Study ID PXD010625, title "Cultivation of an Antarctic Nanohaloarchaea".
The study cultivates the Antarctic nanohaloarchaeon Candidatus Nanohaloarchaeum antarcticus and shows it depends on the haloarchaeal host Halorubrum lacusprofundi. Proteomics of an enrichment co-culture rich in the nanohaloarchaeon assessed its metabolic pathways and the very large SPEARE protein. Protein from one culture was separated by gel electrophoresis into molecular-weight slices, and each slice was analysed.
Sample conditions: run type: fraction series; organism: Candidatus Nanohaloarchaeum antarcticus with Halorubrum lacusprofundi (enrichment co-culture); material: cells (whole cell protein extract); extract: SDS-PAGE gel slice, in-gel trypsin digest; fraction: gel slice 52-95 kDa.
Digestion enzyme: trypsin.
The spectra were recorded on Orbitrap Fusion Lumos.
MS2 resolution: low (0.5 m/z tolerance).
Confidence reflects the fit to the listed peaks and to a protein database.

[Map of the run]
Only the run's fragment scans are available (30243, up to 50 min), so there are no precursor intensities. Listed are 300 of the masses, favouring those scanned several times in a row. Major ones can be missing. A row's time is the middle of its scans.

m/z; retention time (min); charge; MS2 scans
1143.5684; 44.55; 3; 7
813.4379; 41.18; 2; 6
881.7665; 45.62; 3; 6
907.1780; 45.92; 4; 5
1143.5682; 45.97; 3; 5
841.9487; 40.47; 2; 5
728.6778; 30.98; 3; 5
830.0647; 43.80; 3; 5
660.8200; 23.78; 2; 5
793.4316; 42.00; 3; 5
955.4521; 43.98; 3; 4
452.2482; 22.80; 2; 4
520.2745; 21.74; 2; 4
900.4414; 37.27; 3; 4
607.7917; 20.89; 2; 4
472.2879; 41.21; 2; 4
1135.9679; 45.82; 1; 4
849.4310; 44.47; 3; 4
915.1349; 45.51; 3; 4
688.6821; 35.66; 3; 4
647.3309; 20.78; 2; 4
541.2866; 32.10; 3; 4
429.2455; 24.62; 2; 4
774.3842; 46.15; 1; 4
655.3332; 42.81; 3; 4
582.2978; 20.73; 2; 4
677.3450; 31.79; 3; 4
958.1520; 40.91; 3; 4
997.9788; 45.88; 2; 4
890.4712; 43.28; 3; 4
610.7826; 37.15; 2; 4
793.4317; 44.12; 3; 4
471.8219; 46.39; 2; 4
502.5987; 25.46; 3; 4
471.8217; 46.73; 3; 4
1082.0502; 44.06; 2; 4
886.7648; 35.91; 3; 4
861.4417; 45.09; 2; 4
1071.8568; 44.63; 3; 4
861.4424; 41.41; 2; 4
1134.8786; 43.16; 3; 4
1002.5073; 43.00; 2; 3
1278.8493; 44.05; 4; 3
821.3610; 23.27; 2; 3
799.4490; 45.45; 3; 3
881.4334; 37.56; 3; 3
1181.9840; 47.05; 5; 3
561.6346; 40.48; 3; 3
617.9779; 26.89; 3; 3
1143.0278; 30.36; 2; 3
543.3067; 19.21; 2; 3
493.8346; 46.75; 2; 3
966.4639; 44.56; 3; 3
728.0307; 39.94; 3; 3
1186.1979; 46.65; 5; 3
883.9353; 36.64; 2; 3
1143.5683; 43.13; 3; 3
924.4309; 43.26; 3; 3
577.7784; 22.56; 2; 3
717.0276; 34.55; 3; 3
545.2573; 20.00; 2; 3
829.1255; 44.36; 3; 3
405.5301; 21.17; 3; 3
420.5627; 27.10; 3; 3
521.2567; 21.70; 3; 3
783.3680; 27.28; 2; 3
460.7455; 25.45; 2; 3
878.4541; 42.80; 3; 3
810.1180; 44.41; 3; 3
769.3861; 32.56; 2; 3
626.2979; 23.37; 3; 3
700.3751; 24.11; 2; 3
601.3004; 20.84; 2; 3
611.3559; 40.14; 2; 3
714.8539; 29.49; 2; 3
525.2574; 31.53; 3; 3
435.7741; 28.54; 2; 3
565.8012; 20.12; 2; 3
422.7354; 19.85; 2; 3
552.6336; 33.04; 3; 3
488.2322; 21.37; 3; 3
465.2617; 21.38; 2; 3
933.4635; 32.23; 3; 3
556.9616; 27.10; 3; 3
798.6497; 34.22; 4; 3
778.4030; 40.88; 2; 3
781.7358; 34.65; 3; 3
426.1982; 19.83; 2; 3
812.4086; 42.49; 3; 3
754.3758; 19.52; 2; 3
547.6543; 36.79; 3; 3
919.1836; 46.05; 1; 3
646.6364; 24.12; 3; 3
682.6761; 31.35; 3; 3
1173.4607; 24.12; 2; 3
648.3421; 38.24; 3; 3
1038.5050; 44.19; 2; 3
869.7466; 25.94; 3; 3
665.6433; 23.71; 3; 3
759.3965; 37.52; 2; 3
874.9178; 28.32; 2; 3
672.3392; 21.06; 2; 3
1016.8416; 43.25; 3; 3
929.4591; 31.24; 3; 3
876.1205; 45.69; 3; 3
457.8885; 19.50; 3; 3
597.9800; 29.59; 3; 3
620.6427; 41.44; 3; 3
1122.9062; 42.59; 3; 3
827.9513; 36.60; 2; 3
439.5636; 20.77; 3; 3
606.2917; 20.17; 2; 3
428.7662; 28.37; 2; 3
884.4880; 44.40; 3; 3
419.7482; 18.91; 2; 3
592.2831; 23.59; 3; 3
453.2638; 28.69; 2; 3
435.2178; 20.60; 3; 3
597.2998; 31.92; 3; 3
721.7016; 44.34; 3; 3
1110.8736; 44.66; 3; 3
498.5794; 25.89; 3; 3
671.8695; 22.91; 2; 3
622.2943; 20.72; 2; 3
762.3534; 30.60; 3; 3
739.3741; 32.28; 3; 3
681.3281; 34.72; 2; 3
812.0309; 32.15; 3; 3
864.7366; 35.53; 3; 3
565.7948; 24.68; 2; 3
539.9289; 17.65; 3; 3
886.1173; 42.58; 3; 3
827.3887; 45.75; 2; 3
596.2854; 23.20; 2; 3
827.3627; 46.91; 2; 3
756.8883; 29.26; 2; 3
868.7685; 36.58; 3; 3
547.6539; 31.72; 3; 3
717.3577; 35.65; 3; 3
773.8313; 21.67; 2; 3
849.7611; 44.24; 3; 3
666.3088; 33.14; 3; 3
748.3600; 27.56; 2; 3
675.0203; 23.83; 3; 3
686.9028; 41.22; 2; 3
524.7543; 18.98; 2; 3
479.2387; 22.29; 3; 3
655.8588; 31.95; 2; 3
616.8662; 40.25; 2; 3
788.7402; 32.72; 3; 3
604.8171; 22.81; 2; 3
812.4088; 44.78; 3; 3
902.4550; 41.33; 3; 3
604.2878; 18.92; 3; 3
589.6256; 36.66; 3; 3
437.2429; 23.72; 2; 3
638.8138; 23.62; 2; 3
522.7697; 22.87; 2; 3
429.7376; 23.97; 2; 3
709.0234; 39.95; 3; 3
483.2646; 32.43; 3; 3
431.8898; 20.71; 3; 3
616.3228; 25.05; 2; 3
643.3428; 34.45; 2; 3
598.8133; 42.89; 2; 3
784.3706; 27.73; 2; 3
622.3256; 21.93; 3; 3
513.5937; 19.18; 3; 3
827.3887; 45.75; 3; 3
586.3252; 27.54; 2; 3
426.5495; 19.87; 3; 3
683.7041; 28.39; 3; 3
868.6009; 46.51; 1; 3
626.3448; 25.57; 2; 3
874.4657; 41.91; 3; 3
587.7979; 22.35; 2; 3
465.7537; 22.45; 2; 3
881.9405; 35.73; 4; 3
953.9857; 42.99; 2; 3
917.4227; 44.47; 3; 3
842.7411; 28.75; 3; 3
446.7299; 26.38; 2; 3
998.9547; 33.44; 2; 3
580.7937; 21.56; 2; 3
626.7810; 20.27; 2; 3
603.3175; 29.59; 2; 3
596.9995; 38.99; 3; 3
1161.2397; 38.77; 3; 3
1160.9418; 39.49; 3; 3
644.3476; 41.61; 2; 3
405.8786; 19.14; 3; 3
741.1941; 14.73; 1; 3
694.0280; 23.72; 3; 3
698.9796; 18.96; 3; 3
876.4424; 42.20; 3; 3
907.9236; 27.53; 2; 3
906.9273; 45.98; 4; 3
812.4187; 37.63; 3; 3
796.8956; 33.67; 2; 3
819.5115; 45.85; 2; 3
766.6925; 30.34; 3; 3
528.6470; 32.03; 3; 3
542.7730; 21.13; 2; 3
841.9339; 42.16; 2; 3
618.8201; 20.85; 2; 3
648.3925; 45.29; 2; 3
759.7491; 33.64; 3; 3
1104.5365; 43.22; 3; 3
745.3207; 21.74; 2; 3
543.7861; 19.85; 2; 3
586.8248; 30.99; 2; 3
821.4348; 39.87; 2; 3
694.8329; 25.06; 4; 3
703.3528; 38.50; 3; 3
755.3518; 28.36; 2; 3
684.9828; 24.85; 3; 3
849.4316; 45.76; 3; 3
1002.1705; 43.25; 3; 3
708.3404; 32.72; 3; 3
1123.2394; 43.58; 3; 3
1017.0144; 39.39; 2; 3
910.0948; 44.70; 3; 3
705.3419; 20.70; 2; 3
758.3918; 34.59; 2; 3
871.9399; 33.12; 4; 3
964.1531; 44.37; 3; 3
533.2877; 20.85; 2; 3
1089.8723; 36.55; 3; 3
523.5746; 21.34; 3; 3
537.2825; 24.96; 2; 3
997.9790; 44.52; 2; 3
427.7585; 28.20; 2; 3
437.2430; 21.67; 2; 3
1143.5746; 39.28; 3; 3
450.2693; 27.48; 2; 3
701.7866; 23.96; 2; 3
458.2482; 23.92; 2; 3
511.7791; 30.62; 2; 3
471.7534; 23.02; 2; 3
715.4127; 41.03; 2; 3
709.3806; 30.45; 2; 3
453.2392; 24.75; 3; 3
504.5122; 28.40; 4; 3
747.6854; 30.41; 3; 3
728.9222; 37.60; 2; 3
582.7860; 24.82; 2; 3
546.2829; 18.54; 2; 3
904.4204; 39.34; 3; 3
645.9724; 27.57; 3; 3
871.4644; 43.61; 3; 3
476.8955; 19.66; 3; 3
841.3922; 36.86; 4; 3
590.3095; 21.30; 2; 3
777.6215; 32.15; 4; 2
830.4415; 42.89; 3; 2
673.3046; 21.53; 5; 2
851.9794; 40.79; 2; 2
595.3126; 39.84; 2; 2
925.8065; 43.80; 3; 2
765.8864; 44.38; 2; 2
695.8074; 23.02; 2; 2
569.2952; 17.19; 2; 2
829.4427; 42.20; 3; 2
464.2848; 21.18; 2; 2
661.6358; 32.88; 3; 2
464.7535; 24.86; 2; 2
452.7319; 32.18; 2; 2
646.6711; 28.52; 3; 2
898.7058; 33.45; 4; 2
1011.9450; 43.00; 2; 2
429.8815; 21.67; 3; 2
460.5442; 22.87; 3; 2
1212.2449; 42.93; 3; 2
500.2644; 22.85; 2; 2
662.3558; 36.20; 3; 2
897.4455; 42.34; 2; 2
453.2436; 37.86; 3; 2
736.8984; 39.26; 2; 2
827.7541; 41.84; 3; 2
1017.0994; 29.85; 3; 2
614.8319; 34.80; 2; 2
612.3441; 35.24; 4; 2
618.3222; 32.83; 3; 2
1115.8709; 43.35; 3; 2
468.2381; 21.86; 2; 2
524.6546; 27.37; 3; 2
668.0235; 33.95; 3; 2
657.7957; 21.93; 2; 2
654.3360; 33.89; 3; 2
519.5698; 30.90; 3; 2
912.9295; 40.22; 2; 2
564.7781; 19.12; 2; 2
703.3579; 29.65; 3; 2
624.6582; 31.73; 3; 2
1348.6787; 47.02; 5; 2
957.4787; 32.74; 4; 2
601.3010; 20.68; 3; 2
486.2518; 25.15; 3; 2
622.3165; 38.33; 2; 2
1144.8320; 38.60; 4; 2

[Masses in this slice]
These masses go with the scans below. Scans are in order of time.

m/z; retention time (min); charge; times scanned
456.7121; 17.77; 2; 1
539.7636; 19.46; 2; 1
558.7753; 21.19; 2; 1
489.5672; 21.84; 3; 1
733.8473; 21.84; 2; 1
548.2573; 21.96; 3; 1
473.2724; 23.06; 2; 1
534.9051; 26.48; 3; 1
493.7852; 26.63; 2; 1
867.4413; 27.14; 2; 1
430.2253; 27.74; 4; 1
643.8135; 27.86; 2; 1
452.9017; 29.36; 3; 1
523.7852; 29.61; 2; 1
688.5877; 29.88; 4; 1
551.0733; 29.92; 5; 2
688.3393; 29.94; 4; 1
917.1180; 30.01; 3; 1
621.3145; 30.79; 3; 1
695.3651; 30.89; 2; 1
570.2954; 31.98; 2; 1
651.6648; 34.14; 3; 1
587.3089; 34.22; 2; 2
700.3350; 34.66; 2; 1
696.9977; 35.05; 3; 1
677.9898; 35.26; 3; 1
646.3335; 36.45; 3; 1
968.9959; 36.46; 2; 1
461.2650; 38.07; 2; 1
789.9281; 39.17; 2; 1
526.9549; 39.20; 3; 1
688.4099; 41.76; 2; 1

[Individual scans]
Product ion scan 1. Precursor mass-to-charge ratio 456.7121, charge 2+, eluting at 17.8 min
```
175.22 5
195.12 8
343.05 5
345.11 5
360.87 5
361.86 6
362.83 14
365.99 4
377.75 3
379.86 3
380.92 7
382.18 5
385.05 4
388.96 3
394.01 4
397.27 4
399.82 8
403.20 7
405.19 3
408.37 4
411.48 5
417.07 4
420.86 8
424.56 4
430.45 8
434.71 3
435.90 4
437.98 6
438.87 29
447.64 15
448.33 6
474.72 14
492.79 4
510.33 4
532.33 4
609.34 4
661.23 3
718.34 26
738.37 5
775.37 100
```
Possible sequences:
- HGGEEVER - 99%
Assignments:
```
175.22 5 y1
195.12 8 b2
343.05 5 ?
345.11 5 ?
360.87 5 ?
361.86 6 ?
362.83 14 ?
365.99 4 ?
377.75 3 ?
379.86 3 ?
380.92 7 ?
382.18 5 ?
385.05 4 ?
388.96 3 ?
394.01 4 ?
397.27 4 ?
399.82 8 ?
403.20 7 y3
405.19 3 ?
408.37 4 ?
411.48 5 ?
417.07 4 ?
420.86 8 ?
424.56 4 ?
430.45 8 ?
434.71 3 ?
435.90 4 ?
437.98 6 ?
438.87 29 ?
447.64 15 parent-H2O++
448.33 6 ?
474.72 14 ?
492.79 4 ?
510.33 4 b5
532.33 4 y4
609.34 4 b6
661.23 3 ?
718.34 26 y6
738.37 5 b7
775.37 100 y7
```

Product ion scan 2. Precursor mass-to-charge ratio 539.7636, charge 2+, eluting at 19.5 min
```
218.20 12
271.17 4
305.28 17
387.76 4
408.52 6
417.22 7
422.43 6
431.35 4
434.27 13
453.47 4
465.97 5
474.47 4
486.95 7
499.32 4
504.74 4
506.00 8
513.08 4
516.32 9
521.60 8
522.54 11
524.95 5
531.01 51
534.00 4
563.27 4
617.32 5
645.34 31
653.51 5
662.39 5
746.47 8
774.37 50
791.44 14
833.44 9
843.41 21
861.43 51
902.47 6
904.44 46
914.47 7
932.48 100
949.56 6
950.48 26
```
Possible sequences:
- MREVEESAK - 99%
Assignments:
```
218.20 12 y2
271.17 4 b2-NH3
305.28 17 y3
387.76 4 ?
408.52 6 ?
417.22 7 ?
422.43 6 ?
431.35 4 ?
434.27 13 y4
453.47 4 ?
465.97 5 ?
474.47 4 y8++
486.95 7 ?
499.32 4 b4-NH3
504.74 4 ?
506.00 8 ?
513.08 4 ?
516.32 9 b4
521.60 8 ?
522.54 11 ?
524.95 5 ?
531.01 51 parent-H2O++
534.00 4 ?
563.27 4 y5
617.32 5 a5
645.34 31 b5
653.51 5 ?
662.39 5 y6
746.47 8 a6
774.37 50 b6
791.44 14 y7
833.44 9 a7
843.41 21 b7-H2O
861.43 51 b7
902.47 6 ?
904.44 46 a8
914.47 7 b8-H2O
932.48 100 b8
949.56 6 ?
950.48 26 ?
```

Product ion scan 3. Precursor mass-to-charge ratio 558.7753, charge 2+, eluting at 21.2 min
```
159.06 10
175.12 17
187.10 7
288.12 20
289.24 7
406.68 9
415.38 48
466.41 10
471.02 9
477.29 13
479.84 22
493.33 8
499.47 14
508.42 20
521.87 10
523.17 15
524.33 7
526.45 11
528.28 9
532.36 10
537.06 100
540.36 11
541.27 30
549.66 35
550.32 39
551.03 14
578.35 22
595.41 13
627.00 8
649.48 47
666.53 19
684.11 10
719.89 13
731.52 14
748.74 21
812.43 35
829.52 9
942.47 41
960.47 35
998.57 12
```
Possible sequences:
- TGEYATYRR - 95%
Assignments:
```
159.06 10 b2
175.12 17 y1
187.10 7 ?
288.12 20 b3
289.24 7 ?
406.68 9 ?
415.38 48 y6++
466.41 10 ?
471.02 9 ?
477.29 13 y3-NH3
479.84 22 y7++
493.33 8 ?
499.47 14 y8-H2O++
508.42 20 y8++
521.87 10 ?
523.17 15 ?
524.33 7 ?
526.45 11 ?
528.28 9 ?
532.36 10 ?
537.06 100 ?
540.36 11 ?
541.27 30 ?
549.66 35 parent-H2O++
550.32 39 ?
551.03 14 ?
578.35 22 y4-NH3
595.41 13 y4
627.00 8 ?
649.48 47 ?
666.53 19 y5
684.11 10 ?
719.89 13 ?
731.52 14 ?
748.74 21 ?
812.43 35 y6-NH3
829.52 9 y6
942.47 41 b8
960.47 35 ?
998.57 12 y8-NH3
```

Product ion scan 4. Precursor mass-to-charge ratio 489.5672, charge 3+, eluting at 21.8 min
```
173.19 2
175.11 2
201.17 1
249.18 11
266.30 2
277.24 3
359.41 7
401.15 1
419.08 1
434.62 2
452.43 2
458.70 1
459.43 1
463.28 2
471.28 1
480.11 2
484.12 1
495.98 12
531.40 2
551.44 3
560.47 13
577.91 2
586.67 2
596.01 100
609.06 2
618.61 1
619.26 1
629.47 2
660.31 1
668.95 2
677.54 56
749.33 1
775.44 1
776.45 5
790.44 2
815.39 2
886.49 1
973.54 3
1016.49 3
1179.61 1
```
Possible sequences:
- IYAESADADRAER - 99%
Assignments:
```
173.19 2 ?
175.11 2 ?
201.17 1 ?
249.18 11 a2
266.30 2 ?
277.24 3 b2
359.41 7 y6++
401.15 1 ?
419.08 1 ?
434.62 2 ?
452.43 2 y8++
458.70 1 ?
459.43 1 ?
463.28 2 ?
471.28 1 ?
480.11 2 ?
484.12 1 ?
495.98 12 y9++
531.40 2 y4
551.44 3 y10-H2O++
560.47 13 y10++
577.91 2 ?
586.67 2 ?
596.01 100 y11++
609.06 2 ?
618.61 1 ?
619.26 1 ?
629.47 2 ?
660.31 1 ?
668.95 2 ?
677.54 56 y12++
749.33 1 ?
775.44 1 ?
776.45 5 ?
790.44 2 ?
815.39 2 y7-NH3
886.49 1 ?
973.54 3 y9-NH3
1016.49 3 ?
1179.61 1 ?
```

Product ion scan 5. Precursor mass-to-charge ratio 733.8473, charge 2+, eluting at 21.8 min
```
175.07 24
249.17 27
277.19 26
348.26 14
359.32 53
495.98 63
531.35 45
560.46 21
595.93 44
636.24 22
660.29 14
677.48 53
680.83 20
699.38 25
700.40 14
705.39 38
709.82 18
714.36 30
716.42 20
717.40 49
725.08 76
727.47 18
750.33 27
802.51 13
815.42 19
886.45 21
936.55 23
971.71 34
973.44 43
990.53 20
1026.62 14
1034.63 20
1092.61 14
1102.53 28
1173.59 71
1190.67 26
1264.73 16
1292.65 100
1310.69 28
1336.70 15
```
Same neutral mass as scan 4, in a different charge state and at about the same time. Shared peaks include that scan's b2, y4, y6++, y9++, y10++, y11++ and y12++.
Possible sequences:
- IYAESADADRAER - 99%
Assignments:
```
175.07 24 y1
249.17 27 a2
277.19 26 b2
348.26 14 b3
359.32 53 y6++
495.98 63 y9++
531.35 45 y4
560.46 21 y10++
595.93 44 y11++
636.24 22 ?
660.29 14 ?
677.48 53 y12++
680.83 20 ?
699.38 25 y6-H2O
700.40 14 ?
705.39 38 ?
709.82 18 ?
714.36 30 ?
716.42 20 ?
717.40 49 y6
725.08 76 parent-H2O++
727.47 18 ?
750.33 27 b7
802.51 13 ?
815.42 19 y7-NH3
886.45 21 y8-NH3
936.55 23 b9
971.71 34 ?
973.44 43 y9-NH3
990.53 20 y9
1026.62 14 ?
1034.63 20 ?
1092.61 14 b10
1102.53 28 y10-NH3
1173.59 71 y11-NH3
1190.67 26 y11
1264.73 16 ?
1292.65 100 b12
1310.69 28 ?
1336.70 15 y12-NH3
```

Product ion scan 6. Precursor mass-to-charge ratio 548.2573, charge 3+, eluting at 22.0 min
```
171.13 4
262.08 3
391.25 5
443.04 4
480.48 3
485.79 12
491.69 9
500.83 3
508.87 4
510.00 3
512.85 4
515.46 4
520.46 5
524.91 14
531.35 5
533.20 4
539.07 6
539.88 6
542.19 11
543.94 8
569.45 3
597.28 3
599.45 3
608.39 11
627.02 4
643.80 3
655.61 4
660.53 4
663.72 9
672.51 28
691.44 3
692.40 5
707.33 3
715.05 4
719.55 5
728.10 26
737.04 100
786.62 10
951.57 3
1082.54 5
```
Possible sequences:
- AVEQETRHWDESR - 99%
Assignments:
```
171.13 4 b2
262.08 3 y2
391.25 5 y3
443.04 4 ?
480.48 3 ?
485.79 12 y11-H2O+++
491.69 9 y11+++
500.83 3 ?
508.87 4 ?
510.00 3 ?
512.85 4 ?
515.46 4 ?
520.46 5 ?
524.91 14 y12+++
531.35 5 ?
533.20 4 ?
539.07 6 ?
539.88 6 ?
542.19 11 parent-H2O+++
543.94 8 y8++
569.45 3 b9++
597.28 3 ?
599.45 3 ?
608.39 11 y9++
627.02 4 b10++
643.80 3 ?
655.61 4 ?
660.53 4 ?
663.72 9 y10-H2O++ or y10-NH3++
672.51 28 y10++
691.44 3 b11++
692.40 5 y5
707.33 3 ?
715.05 4 ?
719.55 5 ?
728.10 26 y11-H2O++
737.04 100 y11++
786.62 10 y12++
951.57 3 b8
1082.54 5 ?
```

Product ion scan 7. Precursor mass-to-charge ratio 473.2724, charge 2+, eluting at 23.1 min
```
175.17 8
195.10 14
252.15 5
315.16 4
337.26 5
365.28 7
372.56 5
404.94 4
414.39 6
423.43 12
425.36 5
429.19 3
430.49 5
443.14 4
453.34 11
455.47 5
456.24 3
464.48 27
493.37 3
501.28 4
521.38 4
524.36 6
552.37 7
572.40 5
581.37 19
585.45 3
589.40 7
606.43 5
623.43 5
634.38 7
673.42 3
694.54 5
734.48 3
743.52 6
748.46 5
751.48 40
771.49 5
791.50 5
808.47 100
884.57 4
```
Possible sequences:
- HGGLGVLHR - 99%
Assignments:
```
175.17 8 y1
195.10 14 b2
252.15 5 b3
315.16 4 ?
337.26 5 a4
365.28 7 b4
372.56 5 ?
404.94 4 y8++
414.39 6 ?
423.43 12 ?
425.36 5 y3
429.19 3 ?
430.49 5 ?
443.14 4 ?
453.34 11 ?
455.47 5 ?
456.24 3 ?
464.48 27 parent-H2O++
493.37 3 ?
501.28 4 ?
521.38 4 b6
524.36 6 y4
552.37 7 ?
572.40 5 ?
581.37 19 y5
585.45 3 ?
589.40 7 ?
606.43 5 a7
623.43 5 ?
634.38 7 b7
673.42 3 ?
694.54 5 y6
734.48 3 y7-NH3
743.52 6 ?
748.46 5 ?
751.48 40 y7
771.49 5 b8
791.50 5 y8-NH3
808.47 100 y8
884.57 4 ?
```

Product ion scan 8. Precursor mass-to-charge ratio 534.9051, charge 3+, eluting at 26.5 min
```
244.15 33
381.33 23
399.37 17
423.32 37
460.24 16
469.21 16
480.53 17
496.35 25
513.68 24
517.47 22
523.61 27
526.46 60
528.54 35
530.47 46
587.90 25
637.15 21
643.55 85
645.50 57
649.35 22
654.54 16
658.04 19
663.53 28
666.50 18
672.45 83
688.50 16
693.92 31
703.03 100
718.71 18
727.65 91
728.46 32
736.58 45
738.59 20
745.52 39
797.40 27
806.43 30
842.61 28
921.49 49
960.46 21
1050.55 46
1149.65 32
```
Possible sequences:
- MQGHVEDYFDHPK - 99%
Assignments:
```
244.15 33 y2
381.33 23 y3
399.37 17 b7++
423.32 37 ?
460.24 16 ?
469.21 16 ?
480.53 17 ?
496.35 25 y4
513.68 24 ?
517.47 22 ?
523.61 27 ?
526.46 60 ?
528.54 35 ?
530.47 46 ?
587.90 25 ?
637.15 21 ?
643.55 85 y5 or y10++
645.50 57 ?
649.35 22 ?
654.54 16 ?
658.04 19 ?
663.53 28 y11-H2O++
666.50 18 ?
672.45 83 y11++
688.50 16 ?
693.92 31 ?
703.03 100 ?
718.71 18 ?
727.65 91 ?
728.46 32 ?
736.58 45 y12++
738.59 20 ?
745.52 39 ?
797.40 27 b7
806.43 30 y6
842.61 28 ?
921.49 49 y7
960.46 21 b8
1050.55 46 y8
1149.65 32 y9
```

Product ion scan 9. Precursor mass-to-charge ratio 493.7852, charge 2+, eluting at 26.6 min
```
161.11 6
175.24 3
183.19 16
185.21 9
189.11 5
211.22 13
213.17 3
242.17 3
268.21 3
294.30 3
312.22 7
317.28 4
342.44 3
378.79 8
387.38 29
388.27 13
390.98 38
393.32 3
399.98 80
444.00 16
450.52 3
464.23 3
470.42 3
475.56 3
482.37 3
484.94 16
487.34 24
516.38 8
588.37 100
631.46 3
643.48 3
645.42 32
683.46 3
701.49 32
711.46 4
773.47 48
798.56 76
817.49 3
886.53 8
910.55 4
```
Possible sequences:
- STPLTVAAAR - 99%
Assignments:
```
161.11 6 a2
175.24 3 y1
183.19 16 ?
185.21 9 ?
189.11 5 b2
211.22 13 ?
213.17 3 ?
242.17 3 ?
268.21 3 b3-H2O
294.30 3 ?
312.22 7 ?
317.28 4 y3
342.44 3 ?
378.79 8 ?
387.38 29 ?
388.27 13 y4
390.98 38 y8-H2O++
393.32 3 ?
399.98 80 y8++
444.00 16 ?
450.52 3 y9++
464.23 3 ?
470.42 3 ?
475.56 3 ?
482.37 3 b5-H2O
484.94 16 parent-H2O++
487.34 24 y5
516.38 8 ?
588.37 100 y6
631.46 3 ?
643.48 3 ?
645.42 32 ?
683.46 3 y7-H2O
701.49 32 y7
711.46 4 ?
773.47 48 ?
798.56 76 y8
817.49 3 ?
886.53 8 ?
910.55 4 ?
```

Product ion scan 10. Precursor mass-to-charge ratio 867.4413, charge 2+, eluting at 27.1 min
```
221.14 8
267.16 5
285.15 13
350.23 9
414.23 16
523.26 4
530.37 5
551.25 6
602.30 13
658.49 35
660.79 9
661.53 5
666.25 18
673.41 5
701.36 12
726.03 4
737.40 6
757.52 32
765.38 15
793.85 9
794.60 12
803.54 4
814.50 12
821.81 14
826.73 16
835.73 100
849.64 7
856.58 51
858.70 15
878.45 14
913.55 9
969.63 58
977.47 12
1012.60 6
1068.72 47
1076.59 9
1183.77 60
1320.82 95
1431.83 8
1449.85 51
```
Possible sequences:
- M[+15.9949]HEHDVIVVGAGGAGLR - 99%
Assignments:
```
221.14 8 ?
267.16 5 b2-H2O
285.15 13 b2
350.23 9 ?
414.23 16 b3
523.26 4 a4
530.37 5 y6
551.25 6 b4
602.30 13 ?
658.49 35 y8
660.79 9 y14++
661.53 5 ?
666.25 18 b5
673.41 5 ?
701.36 12 ?
726.03 4 ?
737.40 6 a6
757.52 32 y9
765.38 15 b6
793.85 9 y16++
794.60 12 ?
803.54 4 ?
814.50 12 ?
821.81 14 ?
826.73 16 ?
835.73 100 ?
849.64 7 ?
856.58 51 y10
858.70 15 parent-H2O++
878.45 14 b7
913.55 9 ?
969.63 58 y11
977.47 12 b8
1012.60 6 ?
1068.72 47 y12
1076.59 9 b9
1183.77 60 y13
1320.82 95 y14
1431.83 8 y15-H2O
1449.85 51 y15
```

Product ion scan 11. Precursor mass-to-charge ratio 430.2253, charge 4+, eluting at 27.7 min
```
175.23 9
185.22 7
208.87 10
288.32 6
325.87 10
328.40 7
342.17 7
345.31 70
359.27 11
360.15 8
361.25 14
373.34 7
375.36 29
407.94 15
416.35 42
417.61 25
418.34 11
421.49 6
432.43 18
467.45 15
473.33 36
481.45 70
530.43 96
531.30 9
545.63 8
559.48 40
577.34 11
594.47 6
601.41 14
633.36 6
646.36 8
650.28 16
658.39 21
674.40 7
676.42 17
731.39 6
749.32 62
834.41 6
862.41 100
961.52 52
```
Compared with scan 10, the neutral mass is about 16.00 Da lighter. Recurring here: that scan's y6 and y8. Moved by the same mass: that scan's b5 to 650.28, b6 to 749.32, b7 to 862.41, b8 to 961.52.
Possible sequences:
- MHEHDVIVVGAGGAGLR - 99%
Assignments:
```
175.23 9 y1
185.22 7 ?
208.87 10 y4++
288.32 6 y2
325.87 10 b5++
328.40 7 y3-NH3
342.17 7 ?
345.31 70 y3
359.27 11 ?
360.15 8 ?
361.25 14 ?
373.34 7 b10+++
375.36 29 b6++
407.94 15 ?
416.35 42 y4
417.61 25 ?
418.34 11 ?
421.49 6 ?
432.43 18 ?
467.45 15 ?
473.33 36 y5
481.45 70 b8++
530.43 96 y6
531.30 9 y6 isotope
545.63 8 ?
559.48 40 b10++
577.34 11 ?
594.47 6 ?
601.41 14 y7
633.36 6 ?
646.36 8 ?
650.28 16 b5
658.39 21 y8
674.40 7 ?
676.42 17 ?
731.39 6 b6-H2O
749.32 62 b6
834.41 6 a7
862.41 100 b7
961.52 52 b8
```

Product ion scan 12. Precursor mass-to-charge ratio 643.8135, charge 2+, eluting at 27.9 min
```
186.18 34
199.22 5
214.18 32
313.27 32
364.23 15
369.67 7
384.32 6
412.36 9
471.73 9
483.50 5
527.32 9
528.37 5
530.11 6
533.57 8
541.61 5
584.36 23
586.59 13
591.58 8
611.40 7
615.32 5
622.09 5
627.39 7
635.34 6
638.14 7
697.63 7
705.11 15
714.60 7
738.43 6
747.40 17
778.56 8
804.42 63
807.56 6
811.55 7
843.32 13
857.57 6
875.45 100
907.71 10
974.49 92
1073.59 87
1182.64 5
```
Possible sequences:
- NVVVAGYGYC[+57.0215]GK - 99%
Assignments:
```
186.18 34 a2
199.22 5 ?
214.18 32 b2
313.27 32 b3
364.23 15 y3
369.67 7 ?
384.32 6 a4
412.36 9 b4
471.73 9 ?
483.50 5 b5
527.32 9 y4
528.37 5 ?
530.11 6 ?
533.57 8 ?
541.61 5 ?
584.36 23 y5
586.59 13 ?
591.58 8 ?
611.40 7 ?
615.32 5 ?
622.09 5 ?
627.39 7 ?
635.34 6 ?
638.14 7 ?
697.63 7 ?
705.11 15 ?
714.60 7 ?
738.43 6 ?
747.40 17 y6
778.56 8 ?
804.42 63 y7
807.56 6 ?
811.55 7 ?
843.32 13 ?
857.57 6 ?
875.45 100 y8
907.71 10 ?
974.49 92 y9
1073.59 87 y10
1182.64 5 ?
```

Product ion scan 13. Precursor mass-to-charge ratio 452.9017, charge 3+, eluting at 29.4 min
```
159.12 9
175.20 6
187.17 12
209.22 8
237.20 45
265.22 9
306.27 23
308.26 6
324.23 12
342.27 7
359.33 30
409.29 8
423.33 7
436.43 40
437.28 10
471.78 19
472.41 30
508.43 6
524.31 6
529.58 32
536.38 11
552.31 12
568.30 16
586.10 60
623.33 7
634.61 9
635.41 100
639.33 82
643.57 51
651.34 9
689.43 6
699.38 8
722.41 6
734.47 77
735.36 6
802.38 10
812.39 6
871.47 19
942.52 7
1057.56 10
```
Possible sequences:
- ADLDAHVYLPSR - 99%
Assignments:
```
159.12 9 a2
175.20 6 y1
187.17 12 b2
209.22 8 ?
237.20 45 ?
265.22 9 ?
306.27 23 ?
308.26 6 ?
324.23 12 ?
342.27 7 y3-NH3
359.33 30 y3
409.29 8 ?
423.33 7 ?
436.43 40 y7++
437.28 10 ?
471.78 19 y8++
472.41 30 y4
508.43 6 ?
524.31 6 ?
529.58 32 y9++
536.38 11 ?
552.31 12 ?
568.30 16 ?
586.10 60 y10++
623.33 7 b6
634.61 9 y11-H2O++
635.41 100 y5
639.33 82 ?
643.57 51 y11++
651.34 9 ?
689.43 6 ?
699.38 8 ?
722.41 6 b7
734.47 77 y6
735.36 6 y6 isotope
802.38 10 ?
812.39 6 ?
871.47 19 y7
942.52 7 y8
1057.56 10 y9
```

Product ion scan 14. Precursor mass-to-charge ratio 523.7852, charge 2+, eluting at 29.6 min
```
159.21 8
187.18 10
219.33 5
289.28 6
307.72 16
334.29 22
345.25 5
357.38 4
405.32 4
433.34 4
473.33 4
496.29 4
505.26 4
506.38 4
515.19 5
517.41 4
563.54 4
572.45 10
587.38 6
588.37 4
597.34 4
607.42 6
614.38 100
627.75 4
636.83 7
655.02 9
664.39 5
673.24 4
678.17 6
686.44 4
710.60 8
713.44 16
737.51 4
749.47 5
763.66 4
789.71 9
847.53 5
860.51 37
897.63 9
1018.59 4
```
Possible sequences:
- SVFVPVEGGR - 99%
Assignments:
```
159.21 8 a2
187.18 10 b2
219.33 5 ?
289.28 6 y3
307.72 16 y6++
334.29 22 b3
345.25 5 ?
357.38 4 y7++
405.32 4 a4
433.34 4 b4
473.33 4 ?
496.29 4 ?
505.26 4 ?
506.38 4 ?
515.19 5 ?
517.41 4 y5
563.54 4 ?
572.45 10 ?
587.38 6 ?
588.37 4 ?
597.34 4 y6-NH3
607.42 6 ?
614.38 100 y6
627.75 4 ?
636.83 7 ?
655.02 9 ?
664.39 5 ?
673.24 4 ?
678.17 6 ?
686.44 4 ?
710.60 8 ?
713.44 16 y7
737.51 4 ?
749.47 5 ?
763.66 4 ?
789.71 9 ?
847.53 5 ?
860.51 37 y8
897.63 9 ?
1018.59 4 ?
```

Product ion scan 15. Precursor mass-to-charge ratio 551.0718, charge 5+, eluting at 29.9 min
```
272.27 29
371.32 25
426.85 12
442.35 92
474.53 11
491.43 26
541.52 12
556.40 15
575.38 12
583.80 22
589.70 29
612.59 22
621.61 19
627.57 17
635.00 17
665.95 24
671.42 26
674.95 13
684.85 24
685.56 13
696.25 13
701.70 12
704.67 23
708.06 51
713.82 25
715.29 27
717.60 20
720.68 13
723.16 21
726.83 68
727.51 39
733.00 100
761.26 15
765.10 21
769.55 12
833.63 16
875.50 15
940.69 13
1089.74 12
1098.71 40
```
Possible sequences:
- YREEHHESAEFLHTLN[+0.9840]GSGLAVPR isolated at M+1 - 90%
Assignments:
```
272.27 29 y2
371.32 25 y3
426.85 12 b6++
442.35 92 y4
474.53 11 ?
491.43 26 b7++
541.52 12 ?
556.40 15 ?
575.38 12 ?
583.80 22 ?
589.70 29 ?
612.59 22 ?
621.61 19 ?
627.57 17 ?
635.00 17 b10++
665.95 24 b16+++
671.42 26 ?
674.95 13 ?
684.85 24 ?
685.56 13 ?
696.25 13 ?
701.70 12 ?
704.67 23 ?
708.06 51 ?
713.82 25 ?
715.29 27 b5
717.60 20 ?
720.68 13 ?
723.16 21 ?
726.83 68 ?
727.51 39 ?
733.00 100 b19+++ or y14-H2O++
761.26 15 ?
765.10 21 b12++
769.55 12 ?
833.63 16 b13++
875.50 15 ?
940.69 13 b15++
1089.74 12 b19-H2O++
1098.71 40 b19++
```

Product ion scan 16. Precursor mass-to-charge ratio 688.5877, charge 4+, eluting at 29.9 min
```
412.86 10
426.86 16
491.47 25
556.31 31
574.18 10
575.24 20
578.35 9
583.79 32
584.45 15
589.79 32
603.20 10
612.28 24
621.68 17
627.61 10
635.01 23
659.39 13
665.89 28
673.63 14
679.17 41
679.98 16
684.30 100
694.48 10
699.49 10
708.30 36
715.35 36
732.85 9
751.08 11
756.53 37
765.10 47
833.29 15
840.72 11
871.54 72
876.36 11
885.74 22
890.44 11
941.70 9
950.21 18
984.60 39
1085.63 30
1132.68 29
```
Possible sequences:
- YREEHHESAEFLHTLN[+0.9840]GSGLAVPR isolated at M+1 - 90%
Assignments:
```
412.86 10 ?
426.86 16 b6++
491.47 25 b7++
556.31 31 ?
574.18 10 ?
575.24 20 ?
578.35 9 b4
583.79 32 ?
584.45 15 ?
589.79 32 b14+++
603.20 10 ?
612.28 24 y6 or y12++
621.68 17 ?
627.61 10 ?
635.01 23 b10++
659.39 13 ?
665.89 28 b16+++
673.63 14 ?
679.17 41 ?
679.98 16 ?
684.30 100 ?
694.48 10 ?
699.49 10 y7
708.30 36 b11++
715.35 36 b5
732.85 9 b19+++ or y14-H2O++
751.08 11 ?
756.53 37 y8
765.10 47 b12++
833.29 15 ?
840.72 11 ?
871.54 72 y9
876.36 11 ?
885.74 22 y17++
890.44 11 ?
941.70 9 ?
950.21 18 y18++
984.60 39 y10
1085.63 30 y11
1132.68 29 ?
```

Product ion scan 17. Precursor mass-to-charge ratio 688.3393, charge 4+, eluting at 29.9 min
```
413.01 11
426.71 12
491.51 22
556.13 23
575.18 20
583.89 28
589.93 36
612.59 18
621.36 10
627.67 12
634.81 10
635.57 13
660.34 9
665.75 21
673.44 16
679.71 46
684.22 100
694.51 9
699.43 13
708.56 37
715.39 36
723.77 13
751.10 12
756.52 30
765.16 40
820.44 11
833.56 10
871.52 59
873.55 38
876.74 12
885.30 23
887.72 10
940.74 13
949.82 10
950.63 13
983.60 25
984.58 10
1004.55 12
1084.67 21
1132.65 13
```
Possible sequences:
- YREEHHESAEFLHTLN[+0.9840]GSGLAVPR - 85%
- something unlisted - 15%
Assignments:
```
413.01 11 ?
426.71 12 b6++
491.51 22 b7++
556.13 23 ?
575.18 20 ?
583.89 28 ?
589.93 36 b14+++
612.59 18 ?
621.36 10 ?
627.67 12 ?
634.81 10 b10++
635.57 13 ?
660.34 9 ?
665.75 21 ?
673.44 16 ?
679.71 46 y19+++
684.22 100 parent-H2O++++
694.51 9 ?
699.43 13 y7
708.56 37 b11++
715.39 36 b5
723.77 13 ?
751.10 12 ?
756.52 30 y8
765.16 40 b12++
820.44 11 ?
833.56 10 b13++
871.52 59 y9
873.55 38 ?
876.74 12 ?
885.30 23 ?
887.72 10 ?
940.74 13 b15++
949.82 10 ?
950.63 13 ?
983.60 25 ?
984.58 10 y10
1004.55 12 ?
1084.67 21 ?
1132.65 13 ?
```

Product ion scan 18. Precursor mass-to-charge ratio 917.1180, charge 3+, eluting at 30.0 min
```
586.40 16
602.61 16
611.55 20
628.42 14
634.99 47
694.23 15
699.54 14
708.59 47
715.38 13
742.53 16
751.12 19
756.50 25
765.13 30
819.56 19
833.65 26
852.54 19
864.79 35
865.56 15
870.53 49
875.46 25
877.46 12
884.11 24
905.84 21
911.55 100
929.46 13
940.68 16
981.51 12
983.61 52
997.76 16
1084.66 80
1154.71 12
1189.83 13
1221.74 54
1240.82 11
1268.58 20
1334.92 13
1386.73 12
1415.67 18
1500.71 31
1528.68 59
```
Against scan 17, this peptide measures about 1.00 Da lighter. Recurring here: scan 17's b5, b10++, b11++, b12++, b13++, y7 and y8.
Possible sequences:
- YREEHHESAEFLHTLNGSGLAVPR - 99%
Assignments:
```
586.40 16 ?
602.61 16 y12-H2O++
611.55 20 y12++
628.42 14 ?
634.99 47 b10++
694.23 15 ?
699.54 14 y7
708.59 47 b11++
715.38 13 b5
742.53 16 ?
751.12 19 ?
756.50 25 y8
765.13 30 b12++
819.56 19 ?
833.65 26 b13++
852.54 19 y9-H2O or b6
864.79 35 ?
865.56 15 ?
870.53 49 y9
875.46 25 ?
877.46 12 ?
884.11 24 b14++
905.84 21 ?
911.55 100 parent-H2O+++
929.46 13 ?
940.68 16 b15++ or y18-H2O++
981.51 12 b7
983.61 52 y10
997.76 16 b16++
1084.66 80 y11
1154.71 12 b20++
1189.83 13 ?
1221.74 54 y12
1240.82 11 ?
1268.58 20 b10
1334.92 13 y13
1386.73 12 ?
1415.67 18 b11
1500.71 31 ?
1528.68 59 b12
```

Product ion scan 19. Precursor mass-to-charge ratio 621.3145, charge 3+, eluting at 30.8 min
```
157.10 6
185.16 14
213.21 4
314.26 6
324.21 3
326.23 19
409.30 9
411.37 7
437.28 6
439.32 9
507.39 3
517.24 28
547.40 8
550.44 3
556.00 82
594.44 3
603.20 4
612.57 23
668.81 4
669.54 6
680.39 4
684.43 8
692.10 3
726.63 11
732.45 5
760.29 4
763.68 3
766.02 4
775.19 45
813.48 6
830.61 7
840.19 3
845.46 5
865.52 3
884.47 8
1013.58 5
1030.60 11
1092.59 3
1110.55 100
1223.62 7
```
Possible sequences:
- LAEPDLLPEAEHGEVSR - 99%
Assignments:
```
157.10 6 ?
185.16 14 b2
213.21 4 ?
314.26 6 b3
324.21 3 ?
326.23 19 ?
409.30 9 ?
411.37 7 b4
437.28 6 ?
439.32 9 ?
507.39 3 y9++
517.24 28 y14+++
547.40 8 y5
550.44 3 ?
556.00 82 y10++
594.44 3 ?
603.20 4 ?
612.57 23 y11++
668.81 4 y12++
669.54 6 ?
680.39 4 ?
684.43 8 y6
692.10 3 ?
726.63 11 y13++
732.45 5 ?
760.29 4 ?
763.68 3 ?
766.02 4 y14-H2O++
775.19 45 y14++
813.48 6 y7
830.61 7 y15-H2O++
840.19 3 ?
845.46 5 ?
865.52 3 ?
884.47 8 y8
1013.58 5 y9
1030.60 11 ?
1092.59 3 y10-H2O
1110.55 100 y10
1223.62 7 y11
```

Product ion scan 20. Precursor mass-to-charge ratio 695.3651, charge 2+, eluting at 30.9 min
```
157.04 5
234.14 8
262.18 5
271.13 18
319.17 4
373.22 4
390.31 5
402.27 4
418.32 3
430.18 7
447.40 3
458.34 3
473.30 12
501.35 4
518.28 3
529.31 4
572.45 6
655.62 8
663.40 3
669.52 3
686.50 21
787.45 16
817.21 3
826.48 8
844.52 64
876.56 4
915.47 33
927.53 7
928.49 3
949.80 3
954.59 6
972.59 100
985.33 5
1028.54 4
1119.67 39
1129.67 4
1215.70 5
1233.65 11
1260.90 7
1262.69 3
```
Possible sequences:
- GVNFGAGTNVANLR - 99%
Assignments:
```
157.04 5 ?
234.14 8 ?
262.18 5 ?
271.13 18 b3
319.17 4 ?
373.22 4 ?
390.31 5 a4
402.27 4 y3
418.32 3 b4
430.18 7 ?
447.40 3 a5
458.34 3 ?
473.30 12 y4
501.35 4 ?
518.28 3 a6
529.31 4 b6-NH3
572.45 6 y5
655.62 8 ?
663.40 3 ?
669.52 3 y6-NH3
686.50 21 ?
787.45 16 y7
817.21 3 ?
826.48 8 y8-H2O
844.52 64 y8
876.56 4 ?
915.47 33 y9
927.53 7 ?
928.49 3 ?
949.80 3 ?
954.59 6 y10-H2O
972.59 100 y10
985.33 5 ?
1028.54 4 ?
1119.67 39 y11
1129.67 4 ?
1215.70 5 ?
1233.65 11 y12
1260.90 7 ?
1262.69 3 ?
```

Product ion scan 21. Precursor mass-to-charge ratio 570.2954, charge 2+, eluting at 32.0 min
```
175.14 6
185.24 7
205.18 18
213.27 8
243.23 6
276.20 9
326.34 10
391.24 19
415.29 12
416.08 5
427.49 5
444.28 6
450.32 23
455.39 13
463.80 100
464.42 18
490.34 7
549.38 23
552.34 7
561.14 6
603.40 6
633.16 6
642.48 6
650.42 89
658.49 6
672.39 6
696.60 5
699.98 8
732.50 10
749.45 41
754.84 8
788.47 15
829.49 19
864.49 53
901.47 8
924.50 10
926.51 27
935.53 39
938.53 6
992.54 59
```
Possible sequences:
- FGADVTVFQR - 99%
Assignments:
```
175.14 6 y1
185.24 7 ?
205.18 18 b2
213.27 8 ?
243.23 6 ?
276.20 9 b3
326.34 10 ?
391.24 19 b4
415.29 12 ?
416.08 5 ?
427.49 5 ?
444.28 6 ?
450.32 23 y3
455.39 13 ?
463.80 100 ?
464.42 18 ?
490.34 7 b5
549.38 23 y4
552.34 7 ?
561.14 6 ?
603.40 6 ?
633.16 6 ?
642.48 6 ?
650.42 89 y5
658.49 6 ?
672.39 6 b7-H2O
696.60 5 ?
699.98 8 ?
732.50 10 y6-NH3
749.45 41 y6
754.84 8 ?
788.47 15 ?
829.49 19 ?
864.49 53 y7
901.47 8 ?
924.50 10 ?
926.51 27 ?
935.53 39 y8
938.53 6 ?
992.54 59 y9
```

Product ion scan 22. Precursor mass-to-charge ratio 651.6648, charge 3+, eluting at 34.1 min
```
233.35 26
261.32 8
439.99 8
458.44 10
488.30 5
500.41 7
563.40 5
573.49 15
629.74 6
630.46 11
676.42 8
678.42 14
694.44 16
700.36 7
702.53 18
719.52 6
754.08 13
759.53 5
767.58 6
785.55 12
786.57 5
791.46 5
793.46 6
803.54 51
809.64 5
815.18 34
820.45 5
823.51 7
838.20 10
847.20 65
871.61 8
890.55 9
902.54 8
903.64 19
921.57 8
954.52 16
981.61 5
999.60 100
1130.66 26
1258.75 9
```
Possible sequences:
- FLGETM[+15.9949]KMPVTEDLLGR - 99%
Assignments:
```
233.35 26 a2
261.32 8 b2
439.99 8 ?
458.44 10 y4
488.30 5 ?
500.41 7 y9++
563.40 5 ?
573.49 15 y5
629.74 6 y11++
630.46 11 ?
676.42 8 ?
678.42 14 ?
694.44 16 y12-H2O++
700.36 7 ?
702.53 18 y6
719.52 6 ?
754.08 13 y13++
759.53 5 ?
767.58 6 ?
785.55 12 y7-H2O
786.57 5 ?
791.46 5 ?
793.46 6 ?
803.54 51 y7
809.64 5 y14-H2O++
815.18 34 ?
820.45 5 ?
823.51 7 b7
838.20 10 y15-H2O++
847.20 65 y15++
871.61 8 ?
890.55 9 ?
902.54 8 y8
903.64 19 y16++
921.57 8 ?
954.52 16 b8
981.61 5 y9-H2O
999.60 100 y9
1130.66 26 y10
1258.75 9 y11
```

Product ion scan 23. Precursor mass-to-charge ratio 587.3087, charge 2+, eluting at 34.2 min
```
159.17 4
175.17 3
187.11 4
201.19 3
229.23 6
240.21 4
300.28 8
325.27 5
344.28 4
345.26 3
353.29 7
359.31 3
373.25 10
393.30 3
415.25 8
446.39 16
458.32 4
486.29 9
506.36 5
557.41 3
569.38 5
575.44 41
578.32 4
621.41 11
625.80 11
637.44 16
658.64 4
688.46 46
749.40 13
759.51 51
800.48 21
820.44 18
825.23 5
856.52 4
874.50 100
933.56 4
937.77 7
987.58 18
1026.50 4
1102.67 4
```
Possible sequences:
- ADIDALESLAR - 99%
Assignments:
```
159.17 4 a2
175.17 3 y1
187.11 4 b2
201.19 3 ?
229.23 6 y2-NH3
240.21 4 ?
300.28 8 b3
325.27 5 ?
344.28 4 ?
345.26 3 ?
353.29 7 ?
359.31 3 y3
373.25 10 ?
393.30 3 ?
415.25 8 b4
446.39 16 y4
458.32 4 a5
486.29 9 b5
506.36 5 ?
557.41 3 y5-H2O
569.38 5 ?
575.44 41 y5
578.32 4 parent-H2O++
621.41 11 ?
625.80 11 ?
637.44 16 ?
658.64 4 ?
688.46 46 y6
749.40 13 ?
759.51 51 y7
800.48 21 ?
820.44 18 ?
825.23 5 ?
856.52 4 y8-H2O
874.50 100 y8
933.56 4 ?
937.77 7 ?
987.58 18 y9
1026.50 4 ?
1102.67 4 y10
```

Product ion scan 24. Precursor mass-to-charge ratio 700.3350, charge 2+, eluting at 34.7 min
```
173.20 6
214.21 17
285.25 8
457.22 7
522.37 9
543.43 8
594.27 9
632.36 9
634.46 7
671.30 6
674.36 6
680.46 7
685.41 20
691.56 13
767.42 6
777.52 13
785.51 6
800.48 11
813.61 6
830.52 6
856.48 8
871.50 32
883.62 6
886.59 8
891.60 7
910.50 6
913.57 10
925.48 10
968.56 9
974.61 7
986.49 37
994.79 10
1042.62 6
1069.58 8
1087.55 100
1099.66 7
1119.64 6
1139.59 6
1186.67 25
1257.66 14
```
Possible sequences:
- AAAVTDWYAFER - 99%
Assignments:
```
173.20 6 ?
214.21 17 b3
285.25 8 a4
457.22 7 ?
522.37 9 y4
543.43 8 ?
594.27 9 y9++
632.36 9 ?
634.46 7 ?
671.30 6 ?
674.36 6 ?
680.46 7 ?
685.41 20 y5
691.56 13 parent-H2O++
767.42 6 ?
777.52 13 ?
785.51 6 ?
800.48 11 ?
813.61 6 ?
830.52 6 ?
856.48 8 ?
871.50 32 y6
883.62 6 ?
886.59 8 ?
891.60 7 ?
910.50 6 ?
913.57 10 ?
925.48 10 ?
968.56 9 y7-H2O
974.61 7 ?
986.49 37 y7
994.79 10 ?
1042.62 6 ?
1069.58 8 y8-H2O
1087.55 100 y8
1099.66 7 ?
1119.64 6 ?
1139.59 6 ?
1186.67 25 y9
1257.66 14 y10
```

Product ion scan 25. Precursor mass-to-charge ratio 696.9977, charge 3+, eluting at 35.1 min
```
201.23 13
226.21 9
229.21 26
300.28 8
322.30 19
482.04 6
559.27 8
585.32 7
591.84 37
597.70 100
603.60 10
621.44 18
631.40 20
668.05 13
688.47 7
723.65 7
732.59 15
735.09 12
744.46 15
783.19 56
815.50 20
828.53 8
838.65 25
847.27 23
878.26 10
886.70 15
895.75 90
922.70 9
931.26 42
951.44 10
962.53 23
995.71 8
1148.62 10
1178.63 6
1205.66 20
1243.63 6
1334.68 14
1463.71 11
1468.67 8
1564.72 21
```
Possible sequences:
- VEAPQTEEGWFALH[+57.0215]DFR - 50%
- VEAPQTEEGWFALHD[+57.0215]FR - 25%
- something unlisted - 25%
Assignments for the leading candidate:
```
201.23 13 a2
226.21 9 ?
229.21 26 b2
300.28 8 b3
322.30 19 y2
482.04 6 y7++
559.27 8 ?
585.32 7 ?
591.84 37 ?
597.70 100 y14+++
603.60 10 y9++
621.44 18 ?
631.40 20 y4
668.05 13 y10++
688.47 7 ?
723.65 7 y11-H2O++
732.59 15 y11++
735.09 12 ?
744.46 15 y5
783.19 56 y12++
815.50 20 y6
828.53 8 ?
838.65 25 ?
847.27 23 y13++
878.26 10 ?
886.70 15 y14-H2O++
895.75 90 y14++
922.70 9 ?
931.26 42 y15++
951.44 10 ?
962.53 23 y7
995.71 8 y16++
1148.62 10 y8
1178.63 6 ?
1205.66 20 y9
1243.63 6 ?
1334.68 14 y10
1463.71 11 y11
1468.67 8 ?
1564.72 21 y12
```

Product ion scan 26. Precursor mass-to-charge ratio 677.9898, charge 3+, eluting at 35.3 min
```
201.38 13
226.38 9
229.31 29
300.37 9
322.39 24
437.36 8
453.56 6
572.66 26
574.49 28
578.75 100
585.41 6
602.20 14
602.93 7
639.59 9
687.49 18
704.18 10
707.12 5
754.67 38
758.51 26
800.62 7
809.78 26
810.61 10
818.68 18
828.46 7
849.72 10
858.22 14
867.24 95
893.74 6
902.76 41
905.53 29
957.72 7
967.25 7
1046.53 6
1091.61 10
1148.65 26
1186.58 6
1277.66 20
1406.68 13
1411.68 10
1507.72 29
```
Possible sequences:
- VEAPQTEEGWFALHDFR - 99%
Assignments:
```
201.38 13 ?
226.38 9 ?
229.31 29 b2
300.37 9 b3
322.39 24 y2
437.36 8 y3
453.56 6 y7++
572.66 26 y14-H2O+++ or y14-NH3+++
574.49 28 y4
578.75 100 y14+++
585.41 6 ?
602.20 14 y15+++
602.93 7 ?
639.59 9 y10++
687.49 18 y5
704.18 10 y11++
707.12 5 ?
754.67 38 y12++
758.51 26 y6
800.62 7 ?
809.78 26 ?
810.61 10 ?
818.68 18 y13++
828.46 7 ?
849.72 10 ?
858.22 14 y14-H2O++
867.24 95 y14++
893.74 6 y15-H2O++
902.76 41 y15++
905.53 29 y7
957.72 7 ?
967.25 7 y16++
1046.53 6 ?
1091.61 10 y8
1148.65 26 y9
1186.58 6 ?
1277.66 20 y10
1406.68 13 y11
1411.68 10 ?
1507.72 29 y12
```

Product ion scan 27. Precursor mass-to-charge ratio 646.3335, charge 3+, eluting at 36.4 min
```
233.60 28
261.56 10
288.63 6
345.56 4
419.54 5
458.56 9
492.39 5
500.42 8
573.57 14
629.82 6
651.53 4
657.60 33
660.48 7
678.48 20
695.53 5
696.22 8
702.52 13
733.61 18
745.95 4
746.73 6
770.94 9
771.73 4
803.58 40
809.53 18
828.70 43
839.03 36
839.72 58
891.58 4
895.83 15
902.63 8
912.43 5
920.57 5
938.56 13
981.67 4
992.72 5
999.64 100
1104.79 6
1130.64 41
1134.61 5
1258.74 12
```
Compared with scan 22, this peptide measures about 15.99 Da lighter. The peaks in common include scan 22's y6, y7, y8, y9, y9++, y10, y11 and y11++. Shifted by that mass, divided by the ion's charge: that scan's b8 to 938.56, y13++ to 745.95, y15++ to 839.03, y16++ to 895.83.
Possible sequences:
- FLGETMKMPVTEDLLGR - 99%
Assignments:
```
233.60 28 ?
261.56 10 b2
288.63 6 ?
345.56 4 y3
419.54 5 ?
458.56 9 y4
492.39 5 ?
500.42 8 y9++
573.57 14 y5
629.82 6 y11++
651.53 4 a6
657.60 33 ?
660.48 7 ?
678.48 20 ?
695.53 5 y12++
696.22 8 ?
702.52 13 y6
733.61 18 ?
745.95 4 y13++
746.73 6 ?
770.94 9 ?
771.73 4 ?
803.58 40 y7
809.53 18 ?
828.70 43 ?
839.03 36 y15++
839.72 58 ?
891.58 4 ?
895.83 15 y16++
902.63 8 y8
912.43 5 ?
920.57 5 b8-H2O
938.56 13 b8
981.67 4 y9-H2O
992.72 5 ?
999.64 100 y9
1104.79 6 ?
1130.64 41 y10
1134.61 5 b10
1258.74 12 y11
```

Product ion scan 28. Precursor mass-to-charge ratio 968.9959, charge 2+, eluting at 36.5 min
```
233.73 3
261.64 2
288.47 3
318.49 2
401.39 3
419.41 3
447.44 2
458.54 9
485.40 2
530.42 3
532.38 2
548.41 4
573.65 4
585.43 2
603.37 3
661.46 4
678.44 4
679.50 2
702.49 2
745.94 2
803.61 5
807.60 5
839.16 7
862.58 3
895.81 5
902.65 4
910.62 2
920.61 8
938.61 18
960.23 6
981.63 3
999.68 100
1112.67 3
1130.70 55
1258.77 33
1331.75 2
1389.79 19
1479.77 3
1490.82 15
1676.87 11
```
Same neutral mass as scan 27, in a different charge state and at about the same time. The peaks in common include that scan's y7, y8, y9, y10, y11, y13++, y15++ and y16++.
Possible sequences:
- FLGETMKMPVTEDLLGR - 99%
Assignments:
```
233.73 3 ?
261.64 2 ?
288.47 3 ?
318.49 2 b3
401.39 3 ?
419.41 3 a4
447.44 2 b4
458.54 9 y4
485.40 2 ?
530.42 3 b5-H2O
532.38 2 ?
548.41 4 b5
573.65 4 y5
585.43 2 ?
603.37 3 ?
661.46 4 b6-H2O
678.44 4 ?
679.50 2 ?
702.49 2 y6
745.94 2 y13++
803.61 5 y7
807.60 5 b7
839.16 7 y15++
862.58 3 ?
895.81 5 y16++
902.65 4 y8
910.62 2 a8
920.61 8 b8-H2O
938.61 18 b8
960.23 6 parent-H2O++
981.63 3 y9-H2O
999.68 100 y9
1112.67 3 y10-H2O
1130.70 55 y10
1258.77 33 y11
1331.75 2 ?
1389.79 19 y12
1479.77 3 b13
1490.82 15 y13
1676.87 11 y15
```

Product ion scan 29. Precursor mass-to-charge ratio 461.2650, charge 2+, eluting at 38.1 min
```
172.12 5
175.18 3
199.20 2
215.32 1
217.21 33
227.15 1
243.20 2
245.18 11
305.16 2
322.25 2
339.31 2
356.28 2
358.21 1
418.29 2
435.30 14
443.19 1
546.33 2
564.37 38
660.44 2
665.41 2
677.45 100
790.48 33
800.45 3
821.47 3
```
Possible sequences:
- MLIELFR - 99%
Assignments:
```
172.12 5 ?
175.18 3 y1
199.20 2 ?
215.32 1 ?
217.21 33 a2
227.15 1 b2-H2O
243.20 2 ?
245.18 11 b2
305.16 2 y2-NH3
322.25 2 y2
339.31 2 ?
356.28 2 ?
358.21 1 ?
418.29 2 ?
435.30 14 y3
443.19 1 ?
546.33 2 y4-H2O
564.37 38 y4
660.44 2 ?
665.41 2 ?
677.45 100 y5
790.48 33 y6
800.45 3 ?
821.47 3 ?
```

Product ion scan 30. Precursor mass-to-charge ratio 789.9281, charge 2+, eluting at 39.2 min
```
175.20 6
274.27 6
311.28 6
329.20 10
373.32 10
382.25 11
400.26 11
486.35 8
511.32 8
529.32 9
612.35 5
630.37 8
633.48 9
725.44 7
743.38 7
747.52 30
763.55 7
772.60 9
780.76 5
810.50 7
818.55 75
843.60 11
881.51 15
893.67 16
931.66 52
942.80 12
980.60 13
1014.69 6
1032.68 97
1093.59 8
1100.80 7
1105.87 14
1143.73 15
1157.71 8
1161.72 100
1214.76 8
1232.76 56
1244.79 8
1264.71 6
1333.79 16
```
Possible sequences:
- SGTTAETLANFLVVR - 99%
Assignments:
```
175.20 6 y1
274.27 6 y2
311.28 6 ?
329.20 10 b4-H2O
373.32 10 y3
382.25 11 ?
400.26 11 b5-H2O
486.35 8 y4
511.32 8 ?
529.32 9 b6-H2O
612.35 5 ?
630.37 8 b7-H2O
633.48 9 y5
725.44 7 ?
743.38 7 b8-H2O
747.52 30 y6
763.55 7 ?
772.60 9 ?
780.76 5 ?
810.50 7 ?
818.55 75 y7
843.60 11 ?
881.51 15 ?
893.67 16 ?
931.66 52 y8
942.80 12 ?
980.60 13 ?
1014.69 6 y9-H2O
1032.68 97 y9
1093.59 8 b11
1100.80 7 ?
1105.87 14 ?
1143.73 15 y10-H2O
1157.71 8 ?
1161.72 100 y10
1214.76 8 y11-H2O
1232.76 56 y11
1244.79 8 ?
1264.71 6 ?
1333.79 16 y12
```

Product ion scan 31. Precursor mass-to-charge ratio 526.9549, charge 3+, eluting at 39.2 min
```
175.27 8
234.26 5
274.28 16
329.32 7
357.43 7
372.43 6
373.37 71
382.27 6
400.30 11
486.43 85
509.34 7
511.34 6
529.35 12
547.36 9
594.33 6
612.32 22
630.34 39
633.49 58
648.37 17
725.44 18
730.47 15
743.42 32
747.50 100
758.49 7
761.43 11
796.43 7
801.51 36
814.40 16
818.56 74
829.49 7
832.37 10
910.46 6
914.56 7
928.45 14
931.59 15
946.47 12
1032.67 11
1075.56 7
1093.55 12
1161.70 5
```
Same neutral mass as scan 30, at another charge and at about the same time. Shared peaks include that scan's y3, y4, y5, y6, y7, y8, y9 and y10.
Possible sequences:
- SGTTAETLANFLVVR - 99%
Assignments:
```
175.27 8 y1
234.26 5 ?
274.28 16 y2
329.32 7 b4-H2O
357.43 7 ?
372.43 6 b8-H2O++
373.37 71 y3
382.27 6 ?
400.30 11 b5-H2O
486.43 85 y4
509.34 7 ?
511.34 6 ?
529.35 12 b6-H2O
547.36 9 b6 or b11++
594.33 6 ?
612.32 22 ?
630.34 39 b7-H2O
633.49 58 y5
648.37 17 b7
725.44 18 ?
730.47 15 y6-NH3
743.42 32 b8-H2O
747.50 100 y6
758.49 7 ?
761.43 11 b8
796.43 7 ?
801.51 36 y7-NH3
814.40 16 b9-H2O
818.56 74 y7
829.49 7 ?
832.37 10 b9
910.46 6 ?
914.56 7 y8-NH3
928.45 14 b10-H2O
931.59 15 y8
946.47 12 b10
1032.67 11 y9
1075.56 7 b11-H2O
1093.55 12 b11
1161.70 5 y10
```

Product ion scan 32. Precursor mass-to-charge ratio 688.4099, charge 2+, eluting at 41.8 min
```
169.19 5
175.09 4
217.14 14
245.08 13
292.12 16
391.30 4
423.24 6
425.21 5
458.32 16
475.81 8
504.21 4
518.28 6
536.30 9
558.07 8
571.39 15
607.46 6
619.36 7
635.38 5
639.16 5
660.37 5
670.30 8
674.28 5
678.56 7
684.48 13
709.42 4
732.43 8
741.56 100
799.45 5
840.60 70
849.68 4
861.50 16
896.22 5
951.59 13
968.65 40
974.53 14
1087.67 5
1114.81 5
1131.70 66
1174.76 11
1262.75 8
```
Possible sequences:
- LMYQVGLLGLIR - 99%
Assignments:
```
169.19 5 ?
175.09 4 y1
217.14 14 a2
245.08 13 b2
292.12 16 ?
391.30 4 ?
423.24 6 ?
425.21 5 ?
458.32 16 y4
475.81 8 ?
504.21 4 ?
518.28 6 b4-H2O
536.30 9 b4
558.07 8 ?
571.39 15 y5
607.46 6 a5
619.36 7 ?
635.38 5 b5
639.16 5 ?
660.37 5 ?
670.30 8 ?
674.28 5 b6-H2O
678.56 7 ?
684.48 13 y6
709.42 4 ?
732.43 8 ?
741.56 100 y7
799.45 5 ?
840.60 70 y8
849.68 4 ?
861.50 16 ?
896.22 5 ?
951.59 13 y9-NH3
968.65 40 y9
974.53 14 ?
1087.67 5 ?
1114.81 5 y10-NH3
1131.70 66 y10
1174.76 11 ?
1262.75 8 y11
```

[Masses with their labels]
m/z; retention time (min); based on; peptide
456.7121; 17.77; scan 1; HGGEEVER
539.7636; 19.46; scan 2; MREVEESAK
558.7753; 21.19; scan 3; TGEYATYRR
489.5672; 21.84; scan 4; IYAESADADRAER
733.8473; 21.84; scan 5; IYAESADADRAER
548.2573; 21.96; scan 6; AVEQETRHWDESR
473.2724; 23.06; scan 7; HGGLGVLHR
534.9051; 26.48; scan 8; MQGHVEDYFDHPK
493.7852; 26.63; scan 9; STPLTVAAAR
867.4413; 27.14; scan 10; M[+15.9949]HEHDVIVVGAGGAGLR
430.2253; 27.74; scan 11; MHEHDVIVVGAGGAGLR
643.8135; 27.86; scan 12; NVVVAGYGYC[+57.0215]GK
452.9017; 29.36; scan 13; ADLDAHVYLPSR
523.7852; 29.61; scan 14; SVFVPVEGGR
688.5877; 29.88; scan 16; YREEHHESAEFLHTLN[+0.9840]GSGLAVPR isolated at M+1
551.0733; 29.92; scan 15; YREEHHESAEFLHTLN[+0.9840]GSGLAVPR isolated at M+1
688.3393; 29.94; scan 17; YREEHHESAEFLHTLN[+0.9840]GSGLAVPR
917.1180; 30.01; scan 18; YREEHHESAEFLHTLNGSGLAVPR
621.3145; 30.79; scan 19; LAEPDLLPEAEHGEVSR
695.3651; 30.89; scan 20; GVNFGAGTNVANLR
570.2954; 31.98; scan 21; FGADVTVFQR
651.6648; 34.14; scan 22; FLGETM[+15.9949]KMPVTEDLLGR
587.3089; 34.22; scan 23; ADIDALESLAR
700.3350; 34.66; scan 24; AAAVTDWYAFER
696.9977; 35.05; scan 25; VEAPQTEEGWFALH[+57.0215]DFR (uncertain)
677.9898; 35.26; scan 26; VEAPQTEEGWFALHDFR
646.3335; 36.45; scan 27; FLGETMKMPVTEDLLGR
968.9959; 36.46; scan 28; FLGETMKMPVTEDLLGR
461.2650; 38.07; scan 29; MLIELFR
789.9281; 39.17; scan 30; SGTTAETLANFLVVR
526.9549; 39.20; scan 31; SGTTAETLANFLVVR
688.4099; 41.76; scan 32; LMYQVGLLGLIR